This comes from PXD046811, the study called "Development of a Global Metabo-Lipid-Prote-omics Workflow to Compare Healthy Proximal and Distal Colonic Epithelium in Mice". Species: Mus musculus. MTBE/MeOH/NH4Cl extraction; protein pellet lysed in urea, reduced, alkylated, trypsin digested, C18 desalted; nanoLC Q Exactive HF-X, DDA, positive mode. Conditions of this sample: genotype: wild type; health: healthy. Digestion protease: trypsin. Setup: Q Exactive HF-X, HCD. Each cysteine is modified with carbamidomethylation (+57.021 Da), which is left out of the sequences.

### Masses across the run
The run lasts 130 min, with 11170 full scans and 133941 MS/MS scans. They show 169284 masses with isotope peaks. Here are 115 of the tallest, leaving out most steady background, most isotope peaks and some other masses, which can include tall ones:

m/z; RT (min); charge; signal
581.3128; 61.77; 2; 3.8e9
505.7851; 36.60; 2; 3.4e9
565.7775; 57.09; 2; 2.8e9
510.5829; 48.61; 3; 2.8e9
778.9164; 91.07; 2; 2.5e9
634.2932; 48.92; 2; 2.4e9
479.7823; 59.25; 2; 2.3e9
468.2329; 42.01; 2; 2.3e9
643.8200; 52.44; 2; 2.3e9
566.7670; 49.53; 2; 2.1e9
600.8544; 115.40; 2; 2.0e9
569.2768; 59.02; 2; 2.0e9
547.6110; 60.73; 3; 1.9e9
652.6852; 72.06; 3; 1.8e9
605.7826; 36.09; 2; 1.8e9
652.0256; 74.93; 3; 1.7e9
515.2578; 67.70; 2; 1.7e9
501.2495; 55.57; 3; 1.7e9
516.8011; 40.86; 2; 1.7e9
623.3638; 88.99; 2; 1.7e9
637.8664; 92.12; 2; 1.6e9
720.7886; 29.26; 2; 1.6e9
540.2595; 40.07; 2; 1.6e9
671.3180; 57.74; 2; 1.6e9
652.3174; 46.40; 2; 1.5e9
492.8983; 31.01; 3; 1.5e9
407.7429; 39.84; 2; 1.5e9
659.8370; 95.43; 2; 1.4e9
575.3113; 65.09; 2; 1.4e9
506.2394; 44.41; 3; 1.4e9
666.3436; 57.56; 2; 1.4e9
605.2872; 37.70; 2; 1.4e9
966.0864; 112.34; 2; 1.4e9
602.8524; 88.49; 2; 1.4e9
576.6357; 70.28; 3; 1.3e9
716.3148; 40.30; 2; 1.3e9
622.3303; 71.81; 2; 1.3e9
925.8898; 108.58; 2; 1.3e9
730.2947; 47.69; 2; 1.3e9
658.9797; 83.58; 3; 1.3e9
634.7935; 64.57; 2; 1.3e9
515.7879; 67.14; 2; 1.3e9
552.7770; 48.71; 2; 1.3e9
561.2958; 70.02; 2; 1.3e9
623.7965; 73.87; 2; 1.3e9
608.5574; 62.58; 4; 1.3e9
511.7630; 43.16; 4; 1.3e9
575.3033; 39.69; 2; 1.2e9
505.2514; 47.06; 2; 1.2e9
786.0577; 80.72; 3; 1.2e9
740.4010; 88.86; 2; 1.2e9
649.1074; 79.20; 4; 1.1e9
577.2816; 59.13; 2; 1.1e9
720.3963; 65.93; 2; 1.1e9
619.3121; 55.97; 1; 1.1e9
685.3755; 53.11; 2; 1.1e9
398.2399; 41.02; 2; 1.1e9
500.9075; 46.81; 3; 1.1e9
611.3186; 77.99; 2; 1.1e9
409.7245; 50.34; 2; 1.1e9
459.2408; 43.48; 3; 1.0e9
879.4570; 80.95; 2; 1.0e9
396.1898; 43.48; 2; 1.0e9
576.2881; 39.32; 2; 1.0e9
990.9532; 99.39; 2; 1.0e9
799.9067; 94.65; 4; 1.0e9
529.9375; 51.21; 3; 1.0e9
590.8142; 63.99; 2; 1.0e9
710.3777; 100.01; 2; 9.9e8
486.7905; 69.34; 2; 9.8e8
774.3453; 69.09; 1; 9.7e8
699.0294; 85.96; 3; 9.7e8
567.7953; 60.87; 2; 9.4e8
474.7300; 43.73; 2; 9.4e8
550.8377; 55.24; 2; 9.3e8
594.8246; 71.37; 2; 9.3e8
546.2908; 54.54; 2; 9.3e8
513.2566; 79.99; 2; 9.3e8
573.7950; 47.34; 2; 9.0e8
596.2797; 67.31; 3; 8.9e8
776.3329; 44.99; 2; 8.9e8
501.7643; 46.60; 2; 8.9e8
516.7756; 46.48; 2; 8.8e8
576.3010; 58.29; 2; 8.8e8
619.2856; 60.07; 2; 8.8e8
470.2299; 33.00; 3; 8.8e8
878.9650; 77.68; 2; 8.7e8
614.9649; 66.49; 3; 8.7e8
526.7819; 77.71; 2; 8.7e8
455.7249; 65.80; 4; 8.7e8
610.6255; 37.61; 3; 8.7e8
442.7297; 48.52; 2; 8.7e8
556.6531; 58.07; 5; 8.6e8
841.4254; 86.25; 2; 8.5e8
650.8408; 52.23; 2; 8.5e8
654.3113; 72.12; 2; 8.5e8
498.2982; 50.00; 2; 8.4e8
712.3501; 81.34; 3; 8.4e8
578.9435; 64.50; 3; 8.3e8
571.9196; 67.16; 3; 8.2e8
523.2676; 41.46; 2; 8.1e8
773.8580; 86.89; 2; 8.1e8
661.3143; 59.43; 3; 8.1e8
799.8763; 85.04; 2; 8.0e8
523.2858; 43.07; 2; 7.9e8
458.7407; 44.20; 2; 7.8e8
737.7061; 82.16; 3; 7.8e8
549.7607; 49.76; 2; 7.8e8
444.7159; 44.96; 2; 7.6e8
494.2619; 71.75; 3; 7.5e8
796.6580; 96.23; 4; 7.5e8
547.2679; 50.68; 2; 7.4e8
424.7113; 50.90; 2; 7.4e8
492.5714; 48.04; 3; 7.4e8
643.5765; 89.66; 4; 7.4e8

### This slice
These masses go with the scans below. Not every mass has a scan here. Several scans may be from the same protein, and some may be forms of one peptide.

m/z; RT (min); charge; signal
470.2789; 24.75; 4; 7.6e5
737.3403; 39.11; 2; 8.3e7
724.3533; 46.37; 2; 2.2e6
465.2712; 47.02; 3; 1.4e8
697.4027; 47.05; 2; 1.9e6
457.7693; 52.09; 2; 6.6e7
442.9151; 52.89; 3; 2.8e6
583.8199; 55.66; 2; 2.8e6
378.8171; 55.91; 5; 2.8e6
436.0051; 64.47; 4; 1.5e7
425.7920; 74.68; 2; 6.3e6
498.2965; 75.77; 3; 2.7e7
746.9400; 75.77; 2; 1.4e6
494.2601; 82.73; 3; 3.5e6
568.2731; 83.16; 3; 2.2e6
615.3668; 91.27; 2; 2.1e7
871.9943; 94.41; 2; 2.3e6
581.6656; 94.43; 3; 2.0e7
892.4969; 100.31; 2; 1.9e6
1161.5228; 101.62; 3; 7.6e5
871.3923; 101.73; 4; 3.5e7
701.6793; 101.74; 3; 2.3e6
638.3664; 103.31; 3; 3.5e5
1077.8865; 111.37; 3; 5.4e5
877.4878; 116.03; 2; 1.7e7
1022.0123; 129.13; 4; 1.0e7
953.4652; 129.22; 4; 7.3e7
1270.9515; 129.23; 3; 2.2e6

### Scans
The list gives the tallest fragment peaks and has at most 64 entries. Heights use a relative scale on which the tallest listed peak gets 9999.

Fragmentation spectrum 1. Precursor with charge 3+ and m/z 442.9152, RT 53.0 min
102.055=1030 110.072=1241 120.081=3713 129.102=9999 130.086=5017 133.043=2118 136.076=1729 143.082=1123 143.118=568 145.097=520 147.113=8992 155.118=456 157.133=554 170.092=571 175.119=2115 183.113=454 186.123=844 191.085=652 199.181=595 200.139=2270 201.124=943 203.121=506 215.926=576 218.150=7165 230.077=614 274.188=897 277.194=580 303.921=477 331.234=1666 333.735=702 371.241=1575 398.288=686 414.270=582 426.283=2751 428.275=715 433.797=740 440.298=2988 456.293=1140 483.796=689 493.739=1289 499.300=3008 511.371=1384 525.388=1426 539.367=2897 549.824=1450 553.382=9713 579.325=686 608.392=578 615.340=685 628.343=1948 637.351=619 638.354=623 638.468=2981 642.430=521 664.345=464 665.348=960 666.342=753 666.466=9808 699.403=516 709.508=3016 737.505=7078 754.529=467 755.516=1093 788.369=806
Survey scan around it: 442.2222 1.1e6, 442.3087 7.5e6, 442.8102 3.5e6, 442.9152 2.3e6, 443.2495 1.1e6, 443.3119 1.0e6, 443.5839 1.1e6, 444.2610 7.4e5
Rank 1: RVGLICEGAPVR 0.99
From: Aminomethyltransferase, mitochondrial (Amt, Q8CFA2)
Ions assigned: {"y1": 175.119, "y2": 274.188, "y3": 371.241, "y3^2": 186.123, "y5": 499.300, "y6": 628.343, "y7": 788.369, "b4": 426.283, "b5": 539.367, "b6": 699.403, "b2-NH3^2": 120.081, "a4": 398.288, "a5": 511.371, "imm(E)": 102.055, "imm(C(cam))": 133.043}

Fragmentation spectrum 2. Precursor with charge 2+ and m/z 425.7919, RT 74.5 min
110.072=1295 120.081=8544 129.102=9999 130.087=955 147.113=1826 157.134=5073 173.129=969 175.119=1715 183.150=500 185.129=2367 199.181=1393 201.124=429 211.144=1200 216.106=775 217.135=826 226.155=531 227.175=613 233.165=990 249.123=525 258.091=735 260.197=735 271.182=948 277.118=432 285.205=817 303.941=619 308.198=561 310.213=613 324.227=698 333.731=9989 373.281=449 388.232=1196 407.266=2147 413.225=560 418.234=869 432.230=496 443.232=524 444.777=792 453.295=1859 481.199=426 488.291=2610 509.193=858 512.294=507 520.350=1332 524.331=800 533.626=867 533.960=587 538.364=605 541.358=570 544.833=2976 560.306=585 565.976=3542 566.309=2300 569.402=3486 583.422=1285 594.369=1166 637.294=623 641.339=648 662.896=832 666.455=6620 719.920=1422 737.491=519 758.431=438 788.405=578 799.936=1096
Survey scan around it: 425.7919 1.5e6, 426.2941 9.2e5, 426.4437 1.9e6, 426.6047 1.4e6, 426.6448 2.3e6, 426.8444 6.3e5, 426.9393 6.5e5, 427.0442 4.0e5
Rank 1: LAPPLVIK 0.98
From: Ornithine aminotransferase, mitochondrial (Oat, P29758)
Ions assigned: {"y1": 147.113, "y2": 260.197, "y5": 569.402, "y5^2": 285.205, "y6": 666.455, "y6^2": 333.731, "y7": 737.491, "b2": 185.129, "y1-H2O": 129.102, "y1-NH3": 130.087, "a2": 157.134, "internal-PPL": 308.198, "internal-PLV": 310.213, "internal-PPLV": 407.266, "internal-PPLVI": 520.350}

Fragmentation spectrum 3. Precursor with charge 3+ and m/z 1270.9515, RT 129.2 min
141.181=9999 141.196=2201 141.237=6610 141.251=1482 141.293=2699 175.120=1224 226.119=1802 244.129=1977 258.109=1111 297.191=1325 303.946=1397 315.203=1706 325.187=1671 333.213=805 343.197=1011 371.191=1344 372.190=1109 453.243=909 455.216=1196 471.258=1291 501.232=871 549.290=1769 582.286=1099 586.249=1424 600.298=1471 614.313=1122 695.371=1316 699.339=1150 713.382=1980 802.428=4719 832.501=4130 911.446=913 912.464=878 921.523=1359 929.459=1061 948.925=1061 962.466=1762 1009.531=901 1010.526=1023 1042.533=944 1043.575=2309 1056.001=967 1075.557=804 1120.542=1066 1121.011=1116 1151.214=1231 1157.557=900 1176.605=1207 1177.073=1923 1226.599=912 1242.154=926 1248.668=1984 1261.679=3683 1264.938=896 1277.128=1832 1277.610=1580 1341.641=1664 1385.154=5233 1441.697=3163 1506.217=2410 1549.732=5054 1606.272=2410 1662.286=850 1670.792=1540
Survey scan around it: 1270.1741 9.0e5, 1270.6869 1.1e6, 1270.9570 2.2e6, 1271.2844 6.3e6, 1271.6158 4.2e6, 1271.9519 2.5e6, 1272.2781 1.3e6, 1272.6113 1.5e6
Rank 1: VGSVQELSELSETVLETLHDAMHETLCPGVTDVSK 0.99
From: Collagen alpha-3(VI) chain (Col6a3, E9PWQ3)
Ions assigned: {"y3": 333.213, "y5": 549.290, "y8": 802.428, "y9": 962.466, "y10": 1075.557, "y11": 1176.605, "y17^2": 948.925, "y19^2": 1056.001, "y21^2": 1177.073, "y22^2": 1226.599, "y23^2": 1277.128, "y24^2": 1341.641, "y25^2": 1385.154, "y26^2": 1441.697, "y27^2": 1506.217, "y28^2": 1549.732, "y29^2": 1606.272, "y30^2": 1670.792, "b3": 244.129, "b4": 343.197, "b5": 471.258, "b6": 600.298, "b7": 713.382, "b9": 929.459, "b10": 1042.533, "y3-H2O": 315.203, "y30-NH3^2": 1662.286, "b3-H2O": 226.119, "b4-H2O": 325.187, "b5-H2O": 453.243, "b6-H2O": 582.286, "b7-H2O": 695.371, "b9-H2O": 911.446, "precursor-H2O^3": 1264.938, "internal-QE": 258.109, "internal-QEL": 371.191, "internal-GSVQ": 372.190}

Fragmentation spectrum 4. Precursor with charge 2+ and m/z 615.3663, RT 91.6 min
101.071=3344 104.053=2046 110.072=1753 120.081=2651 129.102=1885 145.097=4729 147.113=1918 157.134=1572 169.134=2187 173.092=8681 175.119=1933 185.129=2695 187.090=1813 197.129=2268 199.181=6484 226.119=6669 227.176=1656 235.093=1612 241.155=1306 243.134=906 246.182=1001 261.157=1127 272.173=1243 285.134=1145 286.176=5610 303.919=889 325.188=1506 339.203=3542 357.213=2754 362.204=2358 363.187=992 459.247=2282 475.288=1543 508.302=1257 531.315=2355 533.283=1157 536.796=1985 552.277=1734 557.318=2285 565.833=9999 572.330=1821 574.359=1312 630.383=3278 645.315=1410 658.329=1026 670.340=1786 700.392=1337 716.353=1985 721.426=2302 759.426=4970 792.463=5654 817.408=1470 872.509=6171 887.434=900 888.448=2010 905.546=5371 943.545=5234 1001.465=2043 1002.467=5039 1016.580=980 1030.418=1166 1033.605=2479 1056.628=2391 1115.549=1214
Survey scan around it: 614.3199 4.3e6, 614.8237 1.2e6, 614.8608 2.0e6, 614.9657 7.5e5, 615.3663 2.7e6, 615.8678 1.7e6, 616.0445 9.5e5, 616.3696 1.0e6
Rank 1: VPQIAFVITGGK 0.99
From: Collagen alpha-3(VI) chain (Col6a3, E9PWQ3)
Ions assigned: {"y1": 147.113, "y3": 261.157, "y4": 362.204, "y5": 475.288, "y6": 574.359, "y7": 721.426, "y8": 792.463, "y9": 905.546, "y10": 1033.605, "y11^2": 565.833, "b2": 197.129, "b3": 325.188, "y1-H2O": 129.102, "y10-NH3": 1016.580, "y10-H2O^2": 508.302, "a2": 169.134, "internal-PQI": 339.203, "imm(Q)": 101.071, "imm(F)": 120.081}
Probably co-isolated: FHVNFAVGQDDGADVAFHFNPR (4+), giving y1 175.119, y2 272.173, b2 285.134, y4 533.283, b5 645.315, y5 670.340, b6 716.353, y6 817.408, y7 888.448

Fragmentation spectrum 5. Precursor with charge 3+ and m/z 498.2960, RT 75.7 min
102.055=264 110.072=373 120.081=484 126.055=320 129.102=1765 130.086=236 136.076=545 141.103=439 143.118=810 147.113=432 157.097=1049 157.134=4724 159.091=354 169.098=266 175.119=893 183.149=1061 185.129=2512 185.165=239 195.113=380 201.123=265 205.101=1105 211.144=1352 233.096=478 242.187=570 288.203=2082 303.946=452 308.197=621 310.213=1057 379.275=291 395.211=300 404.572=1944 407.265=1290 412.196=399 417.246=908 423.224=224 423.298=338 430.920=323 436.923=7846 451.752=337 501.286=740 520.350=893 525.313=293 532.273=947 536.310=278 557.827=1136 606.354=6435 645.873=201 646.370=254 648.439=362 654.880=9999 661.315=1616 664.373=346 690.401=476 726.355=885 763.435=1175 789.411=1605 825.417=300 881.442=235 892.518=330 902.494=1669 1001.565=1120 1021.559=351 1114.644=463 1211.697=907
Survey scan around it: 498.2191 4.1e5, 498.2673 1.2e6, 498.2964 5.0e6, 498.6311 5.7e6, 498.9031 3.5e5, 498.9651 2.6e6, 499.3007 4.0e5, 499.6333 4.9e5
Compared with scan 2, the neutral mass is about 642.30 Da heavier. Recurring here: scan 2's b2. Moved by the same mass, divided by the ion's charge: scan 2's y1 to 789.411 (y6 here), y2 to 902.494 (y7 here), y5 to 1211.697 (y10 here), y5^2 to 606.354 (y10^2 here), y6^2 to 654.880 (y11^2 here).
Rank 1: LAPPLVIKEDEIR 0.99
From: Ornithine aminotransferase, mitochondrial (Oat, P29758)
Ions assigned: {"y1": 175.119, "y2": 288.203, "y3": 417.246, "y4": 532.273, "y5": 661.315, "y6": 789.411, "y6^2": 395.211, "y7": 902.494, "y7^2": 451.752, "y8": 1001.565, "y8^2": 501.286, "y9": 1114.644, "y9^2": 557.827, "y10": 1211.697, "y10^2": 606.354, "y10^3": 404.572, "y11^2": 654.880, "y11^3": 436.923, "y12^2": 690.401, "b2": 185.129, "y11-H2O^2": 645.873, "y11-NH3^2": 646.370, "a2": 157.134, "internal-AP-CO": 141.103, "internal-AP": 169.098, "internal-PL-CO": 183.149, "internal-PP": 195.113, "internal-PL": 211.144, "internal-IK": 242.187, "internal-PPL": 308.197, "internal-PLV": 310.213, "internal-PPLV": 407.265, "internal-PLVI": 423.298, "internal-PPLVI": 520.350, "imm(E)": 102.055}

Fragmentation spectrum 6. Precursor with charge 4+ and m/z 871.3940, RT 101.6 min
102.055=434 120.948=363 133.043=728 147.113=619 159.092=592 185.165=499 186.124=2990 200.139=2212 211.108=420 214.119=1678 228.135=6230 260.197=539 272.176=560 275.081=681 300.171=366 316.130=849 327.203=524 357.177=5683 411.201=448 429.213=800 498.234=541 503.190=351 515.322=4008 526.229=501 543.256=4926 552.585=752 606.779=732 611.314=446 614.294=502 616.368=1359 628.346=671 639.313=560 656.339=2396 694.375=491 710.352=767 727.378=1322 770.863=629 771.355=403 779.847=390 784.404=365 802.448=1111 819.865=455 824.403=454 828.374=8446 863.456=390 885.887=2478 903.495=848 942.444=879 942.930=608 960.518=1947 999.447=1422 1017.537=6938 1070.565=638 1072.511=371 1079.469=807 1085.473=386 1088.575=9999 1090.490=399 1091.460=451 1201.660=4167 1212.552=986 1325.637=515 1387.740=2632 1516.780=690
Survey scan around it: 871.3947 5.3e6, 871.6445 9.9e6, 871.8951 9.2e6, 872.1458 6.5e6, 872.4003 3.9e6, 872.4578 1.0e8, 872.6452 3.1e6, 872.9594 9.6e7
Rank 1: NVLTCHVCLDICNIDPSCGFGSWRPSFRD 0.90
From: Collagen alpha-3(VI) chain (Col6a3, E9PWQ3)
Ions assigned: {"y13^2": 779.847, "y14^2": 828.374, "y14^3": 552.585, "y15^2": 885.887, "y17^2": 999.447, "y18^2": 1079.469, "y27^3": 1090.490, "b2": 214.119, "b3": 327.203, "b7": 824.403, "b10": 1212.552, "b10^2": 606.779, "b11": 1325.637, "y14-NH3^2": 819.865, "a2": 186.124, "internal-DICN": 503.190, "imm(C(cam))": 133.043, "imm(W)": 159.092}

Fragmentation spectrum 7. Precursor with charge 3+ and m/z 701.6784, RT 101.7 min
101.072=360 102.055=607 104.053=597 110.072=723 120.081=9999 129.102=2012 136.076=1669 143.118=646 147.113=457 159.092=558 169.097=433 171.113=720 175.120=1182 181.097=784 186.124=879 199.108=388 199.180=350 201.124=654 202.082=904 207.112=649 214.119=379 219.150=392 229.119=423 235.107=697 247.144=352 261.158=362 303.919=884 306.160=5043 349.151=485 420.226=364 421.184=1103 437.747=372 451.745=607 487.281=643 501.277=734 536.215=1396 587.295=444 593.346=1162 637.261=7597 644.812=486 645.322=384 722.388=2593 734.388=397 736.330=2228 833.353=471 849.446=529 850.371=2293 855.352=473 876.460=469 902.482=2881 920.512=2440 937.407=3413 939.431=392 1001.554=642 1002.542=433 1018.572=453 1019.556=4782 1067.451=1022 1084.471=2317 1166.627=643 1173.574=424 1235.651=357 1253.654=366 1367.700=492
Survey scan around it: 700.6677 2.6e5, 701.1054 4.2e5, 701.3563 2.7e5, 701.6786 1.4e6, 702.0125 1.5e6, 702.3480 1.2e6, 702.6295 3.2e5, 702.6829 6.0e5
Rank 1: KGFFIEPTVFSNVTDDMR 0.99
From: Retinal dehydrogenase 2 (Aldh1a2, Q62148)
Ions assigned: {"y1": 175.120, "y2": 306.160, "y3": 421.184, "y4": 536.215, "y5": 637.261, "y6": 736.330, "y7": 850.371, "y8": 937.407, "y9": 1084.471, "b2": 186.124, "b5": 593.346, "b6": 722.388, "b9": 1019.556, "b10": 1166.627, "b11": 1253.654, "b12": 1367.700, "y7-NH3": 833.353, "y9-NH3": 1067.451, "b2-NH3": 169.097, "b8-H2O": 902.482, "b8-H2O^2": 451.745, "b9-H2O": 1001.554, "b9-H2O^2": 501.277, "b11-H2O": 1235.651, "internal-PT-CO": 171.113, "internal-PT-H2O": 181.097, "internal-PT": 199.108, "internal-TV": 201.124, "internal-SN": 202.082, "internal-FS-CO": 207.112, "internal-NV": 214.119, "internal-VF-CO": 219.150, "internal-FS": 235.107, "internal-VF": 247.144, "internal-FI": 261.158, "internal-FSN": 349.151, "imm(E)": 102.055, "imm(M)": 104.053, "imm(F)": 120.081}

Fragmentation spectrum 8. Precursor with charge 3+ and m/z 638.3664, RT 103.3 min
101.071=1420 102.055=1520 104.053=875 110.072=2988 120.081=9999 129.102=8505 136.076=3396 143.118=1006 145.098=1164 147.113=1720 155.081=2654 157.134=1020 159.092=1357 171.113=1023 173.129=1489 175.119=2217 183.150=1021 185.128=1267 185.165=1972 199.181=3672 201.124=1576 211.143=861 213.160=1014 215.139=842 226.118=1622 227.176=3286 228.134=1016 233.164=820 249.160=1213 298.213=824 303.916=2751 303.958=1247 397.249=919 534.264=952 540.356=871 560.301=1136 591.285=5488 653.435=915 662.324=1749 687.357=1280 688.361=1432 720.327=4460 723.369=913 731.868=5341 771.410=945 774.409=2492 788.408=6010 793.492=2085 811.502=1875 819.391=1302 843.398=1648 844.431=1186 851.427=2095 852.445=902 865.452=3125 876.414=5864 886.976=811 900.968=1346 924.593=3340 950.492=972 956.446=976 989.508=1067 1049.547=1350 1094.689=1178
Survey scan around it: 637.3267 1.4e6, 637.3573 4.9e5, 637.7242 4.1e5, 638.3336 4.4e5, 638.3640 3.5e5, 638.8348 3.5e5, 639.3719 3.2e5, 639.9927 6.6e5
Rank 1: KGGILAIASLIGVEGGNSTR 0.99
From: Serine/threonine-protein kinase mTOR (Mtor, Q9JLN9)
Ions assigned: {"y1": 175.119, "y5": 534.264, "y6": 591.285, "y7": 720.327, "y8": 819.391, "y9": 876.414, "y10": 989.508, "b6": 540.356, "b7": 653.435, "b9": 811.502, "b10": 924.593, "b12": 1094.689, "b3-NH3": 226.118, "b9-H2O": 793.492, "b9-H2O^2": 397.249, "internal-GGI": 228.134, "internal-ILA": 298.213, "imm(E)": 102.055}

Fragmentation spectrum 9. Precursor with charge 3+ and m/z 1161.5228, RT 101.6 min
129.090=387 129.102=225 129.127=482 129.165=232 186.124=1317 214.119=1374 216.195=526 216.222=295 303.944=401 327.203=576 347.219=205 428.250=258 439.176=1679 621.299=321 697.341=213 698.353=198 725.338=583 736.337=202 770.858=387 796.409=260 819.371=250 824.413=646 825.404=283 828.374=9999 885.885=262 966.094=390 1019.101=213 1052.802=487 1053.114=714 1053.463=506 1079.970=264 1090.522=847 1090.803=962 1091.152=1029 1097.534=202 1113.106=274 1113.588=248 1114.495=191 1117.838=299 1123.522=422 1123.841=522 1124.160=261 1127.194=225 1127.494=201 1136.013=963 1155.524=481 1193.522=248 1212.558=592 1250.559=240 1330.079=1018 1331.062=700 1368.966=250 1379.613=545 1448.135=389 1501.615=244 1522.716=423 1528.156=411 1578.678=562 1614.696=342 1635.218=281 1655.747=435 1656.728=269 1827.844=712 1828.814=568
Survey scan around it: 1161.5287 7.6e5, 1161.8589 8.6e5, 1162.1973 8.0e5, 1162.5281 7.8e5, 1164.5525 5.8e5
The same neutral mass as scan 6, in a different charge state and at about the same time. Recurring here: that scan's b2, b3, b7, b10, y14^2 and y15^2.
Rank 1: NVLTCHVCLDICNIDPSCGFGSWRPSFRD 0.90
From: Collagen alpha-3(VI) chain (Col6a3, E9PWQ3)
Ions assigned: {"y5": 621.299, "y12^2": 736.337, "y14": 1655.747, "y14^2": 828.374, "y15^2": 885.885, "y19^2": 1136.013, "y20^2": 1193.522, "y22^2": 1330.079, "y23^2": 1379.613, "y24^2": 1448.135, "y25^2": 1528.156, "y26^2": 1578.678, "y27^2": 1635.218, "b2": 214.119, "b3": 327.203, "b4": 428.250, "b6": 725.338, "b7": 824.413, "b9": 1097.534, "b10": 1212.558, "b15": 1827.844, "y9-NH3": 1090.522, "y14-H2O^2": 819.371, "y19-NH3^2": 1127.494, "a2": 186.124, "a6": 697.341, "a7": 796.409, "precursor-H2O^3": 1155.524}

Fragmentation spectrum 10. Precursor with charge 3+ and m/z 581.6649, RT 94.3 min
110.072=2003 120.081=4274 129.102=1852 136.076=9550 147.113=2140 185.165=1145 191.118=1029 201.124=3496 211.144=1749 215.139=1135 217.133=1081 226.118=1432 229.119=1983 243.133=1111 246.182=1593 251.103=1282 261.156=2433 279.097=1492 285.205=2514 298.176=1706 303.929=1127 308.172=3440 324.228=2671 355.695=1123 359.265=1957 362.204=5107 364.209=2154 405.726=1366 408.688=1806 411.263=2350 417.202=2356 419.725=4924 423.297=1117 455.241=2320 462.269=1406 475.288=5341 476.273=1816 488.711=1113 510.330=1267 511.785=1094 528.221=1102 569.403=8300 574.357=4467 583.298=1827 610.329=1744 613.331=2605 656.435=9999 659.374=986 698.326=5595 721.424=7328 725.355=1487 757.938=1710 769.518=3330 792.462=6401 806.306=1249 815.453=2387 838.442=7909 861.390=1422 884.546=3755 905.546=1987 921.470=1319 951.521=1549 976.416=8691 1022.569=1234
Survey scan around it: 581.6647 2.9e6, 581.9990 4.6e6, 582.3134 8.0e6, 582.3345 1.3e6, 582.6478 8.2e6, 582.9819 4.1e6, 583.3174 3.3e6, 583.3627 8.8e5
Relative to scan 4, this peptide measures about 513.25 Da heavier. The peaks in common include that scan's y1, y3, y4, y5, y6, y7, y8 and y9. Shifted by that mass: that scan's b3 to 838.442 (b7 here).
Rank 1: LDERVPQIAFVITGGK 0.99
From: Collagen alpha-3(VI) chain (Col6a3, E9PWQ3)
Ions assigned: {"y1": 147.113, "y3": 261.156, "y4": 362.204, "y5": 475.288, "y6": 574.357, "y7": 721.424, "y8": 792.462, "y9": 905.546, "y14^2": 757.938, "y15^2": 815.453, "b2": 229.119, "b5": 613.331, "b6^2": 355.695, "b7": 838.442, "b7^2": 419.725, "b8": 951.521, "b9": 1022.569, "b9^2": 511.785, "y1-H2O": 129.102, "a2": 201.124, "imm(F)": 120.081}
Probably co-isolated: GIHFQDYDISPLLVK (3+), giving y2 246.182, b3 308.172, y3 359.265, b4 455.241, y5 569.403, b5 583.298, y6 656.435, b6 698.326, y7 769.518, b7 861.390, y8 884.546, b8 976.416

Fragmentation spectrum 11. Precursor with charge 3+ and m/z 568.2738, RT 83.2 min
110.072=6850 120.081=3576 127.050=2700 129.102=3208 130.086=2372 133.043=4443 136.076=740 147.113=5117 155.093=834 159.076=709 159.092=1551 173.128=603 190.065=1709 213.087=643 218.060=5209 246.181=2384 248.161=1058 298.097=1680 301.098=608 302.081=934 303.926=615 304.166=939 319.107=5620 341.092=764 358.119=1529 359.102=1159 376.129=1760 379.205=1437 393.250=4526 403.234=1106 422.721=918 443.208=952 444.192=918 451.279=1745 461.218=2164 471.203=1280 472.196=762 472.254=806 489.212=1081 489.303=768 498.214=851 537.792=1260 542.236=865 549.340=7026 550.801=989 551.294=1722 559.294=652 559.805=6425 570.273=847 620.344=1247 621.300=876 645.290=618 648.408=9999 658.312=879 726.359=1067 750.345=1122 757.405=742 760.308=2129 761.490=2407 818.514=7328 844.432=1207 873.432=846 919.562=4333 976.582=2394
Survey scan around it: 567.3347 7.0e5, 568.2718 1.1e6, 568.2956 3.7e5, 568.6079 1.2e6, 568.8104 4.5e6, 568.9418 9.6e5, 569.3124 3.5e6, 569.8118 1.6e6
Rank 1: HCSLFDVSHMLQTK 0.99
From: Aminomethyltransferase, mitochondrial (Amt, Q8CFA2)
Ions assigned: {"y1": 147.113, "y2": 248.161, "y4": 489.303, "y5": 620.344, "y6": 757.405, "y6^2": 379.205, "y7": 844.432, "y7^2": 422.721, "y8^2": 472.254, "b2": 298.097, "b4": 498.214, "b6": 760.308, "b9^2": 542.236, "y1-H2O": 129.102, "y1-NH3": 130.086, "imm(H)": 110.072, "imm(F)": 120.081, "imm(C(cam))": 133.043}
Probably co-isolated: CGTGIVGVFVK (2+), giving b2 218.060, y2 246.181, b3 319.107, b4 376.129, y3 393.250, b5 489.212, y5 549.340, y6 648.408, y7 761.490, y8 818.514, y9 919.562, y10 976.582

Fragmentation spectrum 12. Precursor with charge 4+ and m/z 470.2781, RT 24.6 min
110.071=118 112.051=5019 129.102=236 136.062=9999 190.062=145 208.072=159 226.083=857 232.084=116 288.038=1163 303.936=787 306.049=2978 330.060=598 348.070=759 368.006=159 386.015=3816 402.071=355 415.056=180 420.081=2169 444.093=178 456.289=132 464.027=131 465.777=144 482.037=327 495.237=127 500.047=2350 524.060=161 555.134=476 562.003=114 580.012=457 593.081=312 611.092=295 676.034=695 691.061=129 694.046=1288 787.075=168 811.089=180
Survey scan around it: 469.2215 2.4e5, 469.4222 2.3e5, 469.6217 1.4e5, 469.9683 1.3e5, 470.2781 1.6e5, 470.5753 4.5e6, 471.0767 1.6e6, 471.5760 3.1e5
Rank 1: QQAKPAATKPATTKPLAR 0.60
From: Collagen alpha-3(VI) chain (Col6a3, E9PWQ3), if the peptide is right
Ions assigned: {"y4": 456.289, "precursor-H2O^4": 465.777}

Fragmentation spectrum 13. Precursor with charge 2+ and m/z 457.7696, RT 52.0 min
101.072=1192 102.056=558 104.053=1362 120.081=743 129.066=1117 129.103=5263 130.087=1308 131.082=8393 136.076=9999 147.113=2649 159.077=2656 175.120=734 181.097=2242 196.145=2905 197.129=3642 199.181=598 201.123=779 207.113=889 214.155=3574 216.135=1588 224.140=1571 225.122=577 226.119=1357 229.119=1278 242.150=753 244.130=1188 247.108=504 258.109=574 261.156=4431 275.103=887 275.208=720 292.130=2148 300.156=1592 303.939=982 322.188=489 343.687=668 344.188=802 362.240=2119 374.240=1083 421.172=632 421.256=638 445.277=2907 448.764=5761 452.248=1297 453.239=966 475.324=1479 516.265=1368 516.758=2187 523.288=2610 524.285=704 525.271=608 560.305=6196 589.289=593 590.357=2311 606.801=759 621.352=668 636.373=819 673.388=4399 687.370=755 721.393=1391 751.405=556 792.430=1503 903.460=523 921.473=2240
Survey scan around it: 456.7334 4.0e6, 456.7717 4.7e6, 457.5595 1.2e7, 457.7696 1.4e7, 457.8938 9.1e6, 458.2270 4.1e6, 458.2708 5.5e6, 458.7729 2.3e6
Rank 1: QIIDAINK 0.99
From: Collagen alpha-3(VI) chain (Col6a3, E9PWQ3)
Ions assigned: {"y1": 147.113, "y2": 261.156, "y3": 374.240, "y4": 445.277, "y5": 560.305, "y6": 673.388, "b2": 242.150, "y1-H2O": 129.103, "y1-NH3": 130.087, "y2-NH3": 244.130, "b2-H2O": 224.140, "b2-NH3": 225.122, "b4-H2O": 452.248, "b4-NH3": 453.239, "b5-H2O": 523.288, "b6-H2O": 636.373, "b7-NH3": 751.405, "a1": 101.072, "a2": 214.155, "precursor-H2O^2": 448.764, "internal-IDA": 300.156}
Probably co-isolated: SAYQEAMDISKK (3+), giving b2 159.077, y2 275.208, y3 362.240, y4 475.324, y6 721.393, y7 792.430, y8 921.473

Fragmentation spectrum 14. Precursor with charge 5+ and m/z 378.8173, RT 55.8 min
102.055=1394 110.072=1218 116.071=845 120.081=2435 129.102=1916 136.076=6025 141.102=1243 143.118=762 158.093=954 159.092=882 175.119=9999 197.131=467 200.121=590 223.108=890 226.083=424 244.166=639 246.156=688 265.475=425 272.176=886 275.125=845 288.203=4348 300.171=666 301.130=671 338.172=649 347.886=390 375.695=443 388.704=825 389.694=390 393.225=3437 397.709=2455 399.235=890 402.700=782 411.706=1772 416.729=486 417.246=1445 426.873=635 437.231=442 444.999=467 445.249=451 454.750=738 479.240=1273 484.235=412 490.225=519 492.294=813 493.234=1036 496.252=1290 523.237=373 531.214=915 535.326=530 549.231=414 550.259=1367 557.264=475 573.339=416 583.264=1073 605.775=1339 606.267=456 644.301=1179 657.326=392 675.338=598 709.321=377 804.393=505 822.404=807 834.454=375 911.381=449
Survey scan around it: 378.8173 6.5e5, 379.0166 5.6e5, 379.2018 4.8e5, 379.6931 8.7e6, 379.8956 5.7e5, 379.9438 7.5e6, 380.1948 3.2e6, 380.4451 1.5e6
Rank 1: LRDN[Deamidated]GLLAKPTHGDIIR 0.35
From: Ornithine aminotransferase, mitochondrial (Oat, P29758), if the peptide is right
Ions assigned: {"y1": 175.119, "y2": 288.203, "y5": 573.339, "y8^2": 454.750, "b5": 557.264, "y1-NH3": 158.093, "y7-NH3^2": 397.709, "imm(H)": 110.072}

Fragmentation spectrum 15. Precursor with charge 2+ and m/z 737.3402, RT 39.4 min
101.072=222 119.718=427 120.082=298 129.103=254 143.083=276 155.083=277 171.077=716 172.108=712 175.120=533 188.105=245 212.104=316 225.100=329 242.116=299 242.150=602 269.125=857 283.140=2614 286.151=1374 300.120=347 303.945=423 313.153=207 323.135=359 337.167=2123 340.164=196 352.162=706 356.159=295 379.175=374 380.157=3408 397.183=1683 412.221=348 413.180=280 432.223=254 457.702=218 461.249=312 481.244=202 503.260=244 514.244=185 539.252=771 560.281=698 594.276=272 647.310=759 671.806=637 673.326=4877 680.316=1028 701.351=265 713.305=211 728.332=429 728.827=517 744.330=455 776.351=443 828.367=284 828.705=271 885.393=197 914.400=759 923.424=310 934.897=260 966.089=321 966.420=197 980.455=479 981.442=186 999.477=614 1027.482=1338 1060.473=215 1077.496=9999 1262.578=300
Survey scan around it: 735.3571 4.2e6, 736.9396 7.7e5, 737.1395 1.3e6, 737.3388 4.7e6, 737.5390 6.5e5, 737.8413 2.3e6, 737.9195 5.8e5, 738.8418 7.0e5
Rank 1: GGPGQPGFEGEQGTR 0.99
From: Collagen alpha-3(VI) chain (Col6a3, E9PWQ3)
Ions assigned: {"y1": 175.120, "y4": 461.249, "y6": 647.310, "y7": 776.351, "y8": 923.424, "y9": 980.455, "y10": 1077.496, "y10^2": 539.252, "y12": 1262.578, "y13^2": 680.316, "b3": 212.104, "b4": 269.125, "b5": 397.183, "y10-NH3": 1060.473, "y11-H2O^2": 594.276, "y13-NH3^2": 671.806, "b5-H2O": 379.175, "b5-NH3": 380.157, "precursor-H2O^2": 728.332, "precursor-NH3^2": 728.827, "internal-GP": 155.083, "internal-PGQ": 283.140, "internal-GPGQ": 340.164, "imm(Q)": 101.072, "imm(F)": 120.082}

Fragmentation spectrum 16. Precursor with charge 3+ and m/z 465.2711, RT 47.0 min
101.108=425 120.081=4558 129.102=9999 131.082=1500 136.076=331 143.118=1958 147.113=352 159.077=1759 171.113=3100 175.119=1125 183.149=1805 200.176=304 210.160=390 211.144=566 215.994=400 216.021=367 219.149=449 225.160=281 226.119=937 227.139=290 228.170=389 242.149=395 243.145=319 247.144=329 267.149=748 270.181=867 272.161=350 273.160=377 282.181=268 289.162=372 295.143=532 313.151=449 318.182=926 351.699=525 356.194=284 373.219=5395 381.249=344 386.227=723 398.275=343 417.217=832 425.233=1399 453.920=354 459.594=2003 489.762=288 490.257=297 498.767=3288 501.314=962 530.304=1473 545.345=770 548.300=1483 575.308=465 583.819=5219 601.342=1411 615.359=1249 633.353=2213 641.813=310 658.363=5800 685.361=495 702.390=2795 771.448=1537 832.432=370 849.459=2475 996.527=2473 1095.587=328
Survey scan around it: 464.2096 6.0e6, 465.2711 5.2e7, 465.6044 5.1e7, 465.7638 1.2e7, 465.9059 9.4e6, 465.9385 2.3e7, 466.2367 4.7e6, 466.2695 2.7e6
Rank 1: KVAVFFSNKPTR 0.99
From: Collagen alpha-3(VI) chain (Col6a3, E9PWQ3)
Ions assigned: {"y1": 175.119, "y3": 373.219, "y4": 501.314, "y5": 615.359, "y6": 702.390, "y6^2": 351.699, "y7": 849.459, "y7^2": 425.233, "y8": 996.527, "y8^2": 498.767, "y9": 1095.587, "y9^2": 548.300, "y10^2": 583.819, "y11^2": 633.353, "b2": 228.170, "b4": 398.275, "b5": 545.345, "y3-NH3": 356.194, "y6-NH3": 685.361, "y7-NH3": 832.432, "y8-H2O^2": 489.762, "y8-NH3^2": 490.257, "y10-NH3^2": 575.308, "b2-H2O": 210.160, "b2-NH3": 211.144, "b3-NH3": 282.181, "b4-NH3": 381.249, "b11-H2O^2": 601.342, "a1": 101.108, "a2": 200.176, "precursor-NH3^3": 459.594, "internal-VA-CO": 143.118, "internal-VA": 171.113, "internal-VF-CO": 219.149, "internal-NK": 243.145, "internal-VF": 247.144, "internal-FF-CO": 267.149, "internal-VAV": 270.181, "internal-FF": 295.143, "internal-AVF": 318.182, "imm(F)": 120.081}

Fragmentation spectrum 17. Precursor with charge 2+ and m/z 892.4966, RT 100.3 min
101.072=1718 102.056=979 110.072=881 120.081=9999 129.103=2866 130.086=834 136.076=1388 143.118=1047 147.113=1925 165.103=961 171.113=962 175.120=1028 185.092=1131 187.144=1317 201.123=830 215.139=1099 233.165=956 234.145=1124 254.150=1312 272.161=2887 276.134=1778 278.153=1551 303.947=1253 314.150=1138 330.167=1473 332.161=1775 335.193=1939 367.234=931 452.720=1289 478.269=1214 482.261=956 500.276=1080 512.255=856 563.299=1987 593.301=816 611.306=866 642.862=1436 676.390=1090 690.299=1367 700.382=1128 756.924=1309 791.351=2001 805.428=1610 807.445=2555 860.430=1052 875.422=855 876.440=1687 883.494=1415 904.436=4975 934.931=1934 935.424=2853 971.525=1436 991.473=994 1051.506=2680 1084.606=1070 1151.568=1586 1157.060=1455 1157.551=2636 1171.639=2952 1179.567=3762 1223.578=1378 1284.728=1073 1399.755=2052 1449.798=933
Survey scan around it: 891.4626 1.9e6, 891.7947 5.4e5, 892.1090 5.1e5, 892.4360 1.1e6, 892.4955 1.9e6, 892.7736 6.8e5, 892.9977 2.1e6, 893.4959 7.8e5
Rank 1: SALLDSIQN[Ammonia-loss]LQVALTSK 0.20; else SALLDSIQ[Ammonia-loss]NLQVALTSK 0.10; else SALLDSIQNLQ[Ammonia-loss]VALTSK 0.10
From: Collagen alpha-3(VI) chain (Col6a3, E9PWQ3), if the peptide is right
Ions assigned for the first candidate: {"y1": 147.113, "y2": 234.145, "y3": 335.193, "y10": 1084.606, "y12": 1284.728, "y12^2": 642.862, "y13": 1399.755, "y14^2": 756.924, "b3": 272.161, "b5": 500.276, "b7": 700.382, "b14": 1449.798, "y1-H2O": 129.103, "y1-NH3": 130.086, "b3-H2O": 254.150, "b4-H2O": 367.234, "b5-H2O": 482.261, "precursor-H2O^2": 883.494, "imm(Q)": 101.072}

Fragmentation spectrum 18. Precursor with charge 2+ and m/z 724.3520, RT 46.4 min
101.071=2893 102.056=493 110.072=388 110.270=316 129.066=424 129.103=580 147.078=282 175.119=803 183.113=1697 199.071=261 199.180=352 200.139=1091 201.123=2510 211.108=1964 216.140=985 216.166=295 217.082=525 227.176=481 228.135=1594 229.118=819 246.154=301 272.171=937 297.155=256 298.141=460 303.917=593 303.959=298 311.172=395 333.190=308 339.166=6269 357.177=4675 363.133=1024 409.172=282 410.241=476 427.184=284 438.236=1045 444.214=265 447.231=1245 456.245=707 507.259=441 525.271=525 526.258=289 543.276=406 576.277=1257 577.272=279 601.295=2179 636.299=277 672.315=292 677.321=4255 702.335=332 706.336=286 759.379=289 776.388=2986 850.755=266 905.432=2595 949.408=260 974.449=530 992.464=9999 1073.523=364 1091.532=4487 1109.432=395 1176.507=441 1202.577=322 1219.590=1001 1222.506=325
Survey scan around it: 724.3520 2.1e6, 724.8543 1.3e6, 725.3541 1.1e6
Rank 1: EVQVSEVTENSAR 0.99
From: Collagen alpha-3(VI) chain (Col6a3, E9PWQ3)
Ions assigned: {"y1": 175.119, "y2": 246.154, "y3": 333.190, "y4": 447.231, "y5": 576.277, "y6": 677.321, "y6^2": 339.166, "y7": 776.388, "y8": 905.432, "y9": 992.464, "y10": 1091.532, "y11": 1219.590, "b2": 229.118, "b3": 357.177, "b4": 456.245, "b5": 543.276, "b6": 672.315, "y8-H2O^2": 444.214, "y9-H2O": 974.449, "y10-H2O": 1073.523, "y11-H2O^2": 601.295, "b2-H2O": 211.108, "b4-H2O": 438.236, "b5-H2O": 525.271, "a1": 102.056, "a2": 201.123, "internal-SE-H2O": 199.071, "internal-VQ-CO": 200.139, "internal-SE": 217.082, "internal-VQ": 228.135, "imm(Q)": 101.071}

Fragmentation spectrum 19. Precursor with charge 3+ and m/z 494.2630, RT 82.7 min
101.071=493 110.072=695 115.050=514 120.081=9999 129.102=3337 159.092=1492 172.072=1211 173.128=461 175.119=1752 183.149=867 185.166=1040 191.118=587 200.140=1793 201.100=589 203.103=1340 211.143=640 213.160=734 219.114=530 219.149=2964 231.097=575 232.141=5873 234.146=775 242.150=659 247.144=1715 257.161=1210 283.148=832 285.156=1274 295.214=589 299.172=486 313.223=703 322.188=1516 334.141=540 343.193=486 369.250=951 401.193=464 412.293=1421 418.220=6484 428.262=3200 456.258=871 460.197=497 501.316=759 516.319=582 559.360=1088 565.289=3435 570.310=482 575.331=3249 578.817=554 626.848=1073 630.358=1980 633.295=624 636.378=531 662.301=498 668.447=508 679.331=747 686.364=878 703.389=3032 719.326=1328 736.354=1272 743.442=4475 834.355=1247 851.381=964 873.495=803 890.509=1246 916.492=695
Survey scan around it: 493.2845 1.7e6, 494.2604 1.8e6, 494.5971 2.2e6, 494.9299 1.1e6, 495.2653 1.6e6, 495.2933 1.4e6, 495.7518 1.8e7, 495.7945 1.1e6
Rank 1: AKIVFADGNFWGR 0.99
From: Ornithine aminotransferase, mitochondrial (Oat, P29758)
Ions assigned: {"y1": 175.119, "y2": 232.141, "y3": 418.220, "y4": 565.289, "y4^2": 283.148, "y5": 679.331, "y6": 736.354, "y7": 851.381, "b2": 200.140, "b3": 313.223, "b4": 412.293, "b5": 559.360, "b9": 916.492, "y3-NH3": 401.193, "y3-NH3^2": 201.100, "y5-NH3": 662.301, "y6-NH3": 719.326, "y7-NH3": 834.355, "b3-H2O": 295.214, "internal-GN": 172.072, "internal-IV-CO": 185.166, "internal-FA-CO": 191.118, "internal-IV": 213.160, "internal-FA": 219.114, "internal-VF-CO": 219.149, "internal-VF": 247.144, "internal-FAD": 334.141, "imm(F)": 120.081, "imm(W)": 159.092}

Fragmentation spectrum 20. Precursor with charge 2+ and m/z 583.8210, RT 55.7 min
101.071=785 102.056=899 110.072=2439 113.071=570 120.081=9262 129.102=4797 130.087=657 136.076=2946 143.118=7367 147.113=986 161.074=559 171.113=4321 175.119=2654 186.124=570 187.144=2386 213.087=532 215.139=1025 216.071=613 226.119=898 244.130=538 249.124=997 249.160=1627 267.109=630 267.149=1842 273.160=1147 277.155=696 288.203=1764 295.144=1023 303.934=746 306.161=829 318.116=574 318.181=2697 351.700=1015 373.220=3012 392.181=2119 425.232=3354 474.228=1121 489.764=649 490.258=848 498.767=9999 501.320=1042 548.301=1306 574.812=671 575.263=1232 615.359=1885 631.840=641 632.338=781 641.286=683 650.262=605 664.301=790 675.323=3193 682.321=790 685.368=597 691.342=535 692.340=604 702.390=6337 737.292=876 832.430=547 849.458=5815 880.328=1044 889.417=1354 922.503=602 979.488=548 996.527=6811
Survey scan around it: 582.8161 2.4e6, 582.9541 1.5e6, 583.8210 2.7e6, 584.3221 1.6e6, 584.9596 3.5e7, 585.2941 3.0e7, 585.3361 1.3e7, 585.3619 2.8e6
Against scan 16, this peptide measures about 227.16 Da lighter. Recurring here: that scan's y5, y6, y6^2, y7, y7^2, y8, y8^2 and y9^2. Shifted by that mass: scan 16's b4 to 171.113 (b2 here), b5 to 318.181 (b3 here).
Rank 1: AVFFSNKPTR 0.99
From: Collagen alpha-3(VI) chain (Col6a3, E9PWQ3)
Ions assigned: {"y1": 175.119, "y3": 373.220, "y5": 615.359, "y6": 702.390, "y6^2": 351.700, "y7": 849.458, "y7^2": 425.232, "y8": 996.527, "y8^2": 498.767, "y9^2": 548.301, "b2": 171.113, "b3": 318.181, "y6-NH3": 685.368, "y7-NH3": 832.430, "y8-H2O^2": 489.764, "y8-NH3^2": 490.258, "a2": 143.118, "precursor-H2O^2": 574.812, "internal-FF-CO": 267.149, "internal-FF": 295.144, "imm(F)": 120.081}

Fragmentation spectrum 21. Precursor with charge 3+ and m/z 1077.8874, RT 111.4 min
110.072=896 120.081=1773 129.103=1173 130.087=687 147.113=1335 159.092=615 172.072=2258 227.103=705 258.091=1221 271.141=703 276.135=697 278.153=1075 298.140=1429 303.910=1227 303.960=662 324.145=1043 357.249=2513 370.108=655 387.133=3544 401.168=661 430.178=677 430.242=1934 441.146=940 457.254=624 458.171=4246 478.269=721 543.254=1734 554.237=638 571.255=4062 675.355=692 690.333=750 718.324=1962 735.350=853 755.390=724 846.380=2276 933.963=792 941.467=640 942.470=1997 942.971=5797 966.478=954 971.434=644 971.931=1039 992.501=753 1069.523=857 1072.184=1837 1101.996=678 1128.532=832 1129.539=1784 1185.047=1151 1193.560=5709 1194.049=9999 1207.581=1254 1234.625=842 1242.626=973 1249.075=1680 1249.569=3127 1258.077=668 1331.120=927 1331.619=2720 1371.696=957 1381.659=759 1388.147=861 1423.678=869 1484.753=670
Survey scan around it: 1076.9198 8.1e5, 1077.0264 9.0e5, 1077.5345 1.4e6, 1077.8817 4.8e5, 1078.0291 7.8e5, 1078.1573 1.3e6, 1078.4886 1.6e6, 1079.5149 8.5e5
Rank 1: no reliable match

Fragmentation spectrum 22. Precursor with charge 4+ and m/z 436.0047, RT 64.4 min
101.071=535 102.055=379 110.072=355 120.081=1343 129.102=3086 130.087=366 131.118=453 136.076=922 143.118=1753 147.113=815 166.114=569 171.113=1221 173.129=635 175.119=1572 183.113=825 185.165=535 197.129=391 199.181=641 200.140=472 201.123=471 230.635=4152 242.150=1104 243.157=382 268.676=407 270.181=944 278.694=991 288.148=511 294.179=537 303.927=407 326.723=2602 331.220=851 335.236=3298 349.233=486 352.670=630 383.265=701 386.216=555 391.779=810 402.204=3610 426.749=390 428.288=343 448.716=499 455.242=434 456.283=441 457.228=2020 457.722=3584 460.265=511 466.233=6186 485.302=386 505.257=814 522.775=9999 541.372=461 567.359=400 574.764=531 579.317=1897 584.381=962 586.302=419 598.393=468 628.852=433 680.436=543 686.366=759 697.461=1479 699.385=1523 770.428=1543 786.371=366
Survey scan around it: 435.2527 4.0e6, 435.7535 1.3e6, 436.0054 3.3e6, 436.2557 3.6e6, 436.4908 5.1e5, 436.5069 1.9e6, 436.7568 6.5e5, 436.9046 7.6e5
Rank 1: IAMDFPGAKIIVPQLK 0.60
From: Aminomethyltransferase, mitochondrial (Amt, Q8CFA2), if the peptide is right
Ions assigned: {"y1": 147.113, "y4": 485.302, "y4^2": 243.157, "y5": 584.381, "y6": 697.461, "y6^2": 349.233, "b9^2": 466.233, "b10^2": 522.775, "b11^2": 579.317, "b12^2": 628.852, "y1-H2O": 129.102, "y1-NH3": 130.087, "y5-NH3": 567.359, "y6-NH3": 680.436, "y14-NH3^2": 770.428, "b9-H2O^2": 457.228, "b9-NH3^2": 457.722, "internal-AK": 200.140, "internal-QL": 242.150, "imm(Q)": 101.071, "imm(F)": 120.081}

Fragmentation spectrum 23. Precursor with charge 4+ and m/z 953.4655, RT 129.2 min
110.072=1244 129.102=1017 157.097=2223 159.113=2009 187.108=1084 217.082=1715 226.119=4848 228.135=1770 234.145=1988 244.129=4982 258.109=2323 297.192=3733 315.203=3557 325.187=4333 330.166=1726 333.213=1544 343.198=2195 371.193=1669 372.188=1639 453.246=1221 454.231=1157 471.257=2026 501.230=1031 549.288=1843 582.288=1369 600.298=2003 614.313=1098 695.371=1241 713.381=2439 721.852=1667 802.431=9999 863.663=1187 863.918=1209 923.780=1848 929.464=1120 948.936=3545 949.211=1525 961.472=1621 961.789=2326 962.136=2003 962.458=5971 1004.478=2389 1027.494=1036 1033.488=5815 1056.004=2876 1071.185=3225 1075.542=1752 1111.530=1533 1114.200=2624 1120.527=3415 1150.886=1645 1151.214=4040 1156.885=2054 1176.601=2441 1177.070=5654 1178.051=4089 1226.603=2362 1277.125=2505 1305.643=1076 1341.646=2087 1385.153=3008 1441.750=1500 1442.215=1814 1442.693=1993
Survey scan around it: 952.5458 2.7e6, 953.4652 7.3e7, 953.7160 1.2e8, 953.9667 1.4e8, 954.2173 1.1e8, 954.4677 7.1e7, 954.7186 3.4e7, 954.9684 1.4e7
Same neutral mass as scan 3, at another charge and at about the same time. Shared peaks include that scan's y11, y17^2, y19^2, y21^2, y22^2, y23^2, y24^2 and y25^2.
Rank 1: VGSVQELSELSETVLETLHDAMHETLCPGVTDVSK 0.99
From: Collagen alpha-3(VI) chain (Col6a3, E9PWQ3)
Ions assigned: {"y2": 234.145, "y3": 333.213, "y5": 549.288, "y8": 802.431, "y9": 962.458, "y10": 1075.542, "y11": 1176.601, "y12": 1305.643, "y13": 1442.693, "y13^2": 721.852, "y17^2": 948.936, "y19^2": 1056.004, "y20^2": 1120.527, "y21^2": 1177.070, "y22^2": 1226.603, "y23^2": 1277.125, "y24^2": 1341.646, "y25^2": 1385.153, "y25^3": 923.780, "y26^3": 961.472, "y27^3": 1004.478, "y28^3": 1033.488, "y29^3": 1071.185, "y30^3": 1114.200, "y31^3": 1156.885, "b2": 157.097, "b3": 244.129, "b4": 343.198, "b5": 471.257, "b6": 600.298, "b7": 713.381, "b9": 929.464, "y3-H2O": 315.203, "y20-H2O^2": 1111.530, "b3-H2O": 226.119, "b4-H2O": 325.187, "b5-H2O": 453.246, "b5-NH3": 454.231, "b6-H2O": 582.288, "b7-H2O": 695.371, "a2": 129.102, "precursor-NH3^4": 949.211, "internal-SV-CO": 159.113, "internal-SV": 187.108, "internal-SE": 217.082, "internal-VQ": 228.135, "internal-QE": 258.109, "internal-ELS": 330.166, "internal-QEL": 371.193, "internal-GSVQ": 372.188, "imm(H)": 110.072}

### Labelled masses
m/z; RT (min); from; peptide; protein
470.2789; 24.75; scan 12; QQAKPAATKPATTKPLAR (uncertain); Col6a3, if the peptide is right
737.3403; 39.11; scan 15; GGPGQPGFEGEQGTR; Col6a3
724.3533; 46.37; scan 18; EVQVSEVTENSAR; Col6a3
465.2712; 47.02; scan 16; KVAVFFSNKPTR; Col6a3
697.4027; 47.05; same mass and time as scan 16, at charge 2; KVAVFFSNKPTR; Col6a3
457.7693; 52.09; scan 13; QIIDAINK; Col6a3
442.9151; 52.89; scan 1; RVGLICEGAPVR; Amt
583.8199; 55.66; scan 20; AVFFSNKPTR; Col6a3
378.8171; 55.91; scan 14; LRDN[Deamidated]GLLAKPTHGDIIR (only a guess); Oat, if the peptide is right
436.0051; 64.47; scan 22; IAMDFPGAKIIVPQLK (uncertain); Amt, if the peptide is right
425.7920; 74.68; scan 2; LAPPLVIK; Oat
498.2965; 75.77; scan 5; LAPPLVIKEDEIR; Oat
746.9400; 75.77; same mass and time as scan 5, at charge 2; LAPPLVIKEDEIR; Oat
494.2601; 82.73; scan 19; AKIVFADGNFWGR; Oat
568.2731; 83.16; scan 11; HCSLFDVSHMLQTK; Amt
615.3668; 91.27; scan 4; VPQIAFVITGGK; Col6a3
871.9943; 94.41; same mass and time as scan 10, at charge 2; LDERVPQIAFVITGGK; Col6a3
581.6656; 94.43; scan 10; LDERVPQIAFVITGGK; Col6a3
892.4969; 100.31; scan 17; SALLDSIQN[Ammonia-loss]LQVALTSK (only a guess); Col6a3, if the peptide is right
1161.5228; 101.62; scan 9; NVLTCHVCLDICNIDPSCGFGSWRPSFRD; Col6a3
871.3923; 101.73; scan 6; NVLTCHVCLDICNIDPSCGFGSWRPSFRD; Col6a3
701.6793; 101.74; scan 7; KGFFIEPTVFSNVTDDMR; Aldh1a2
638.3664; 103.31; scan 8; KGGILAIASLIGVEGGNSTR; Mtor
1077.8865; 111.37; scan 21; unknown; -
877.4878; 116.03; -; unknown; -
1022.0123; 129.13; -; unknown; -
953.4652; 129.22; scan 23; VGSVQELSELSETVLETLHDAMHETLCPGVTDVSK; Col6a3
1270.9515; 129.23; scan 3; VGSVQELSELSETVLETLHDAMHETLCPGVTDVSK; Col6a3

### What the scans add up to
- Scans 1 and 11: 2 peptides of Aminomethyltransferase, mitochondrial (Amt, Q8CFA2). These scans cover residues 75-88 and 320-331 of its 403 residues. Scan 22 may belong here too.
- Scans 2, 5 and 19: 3 peptides of Ornithine aminotransferase, mitochondrial (Oat, P29758). These scans cover residues 168-180 and 414-426 of its 439 residues. Scan 14 may belong here too.
- Scans 3, 4, 6, 9, 10, 13, 15, 16, 18, 20 and 23: 9 peptides of Collagen alpha-3(VI) chain (Col6a3, E9PWQ3). These scans cover residues 1698-1705, 1736-1751, 1796-1830, 2210-2224, 2507-2518, 2577-2605 and 3110-3122 of its 3284 residues. Scans 12 and 17 may belong here too.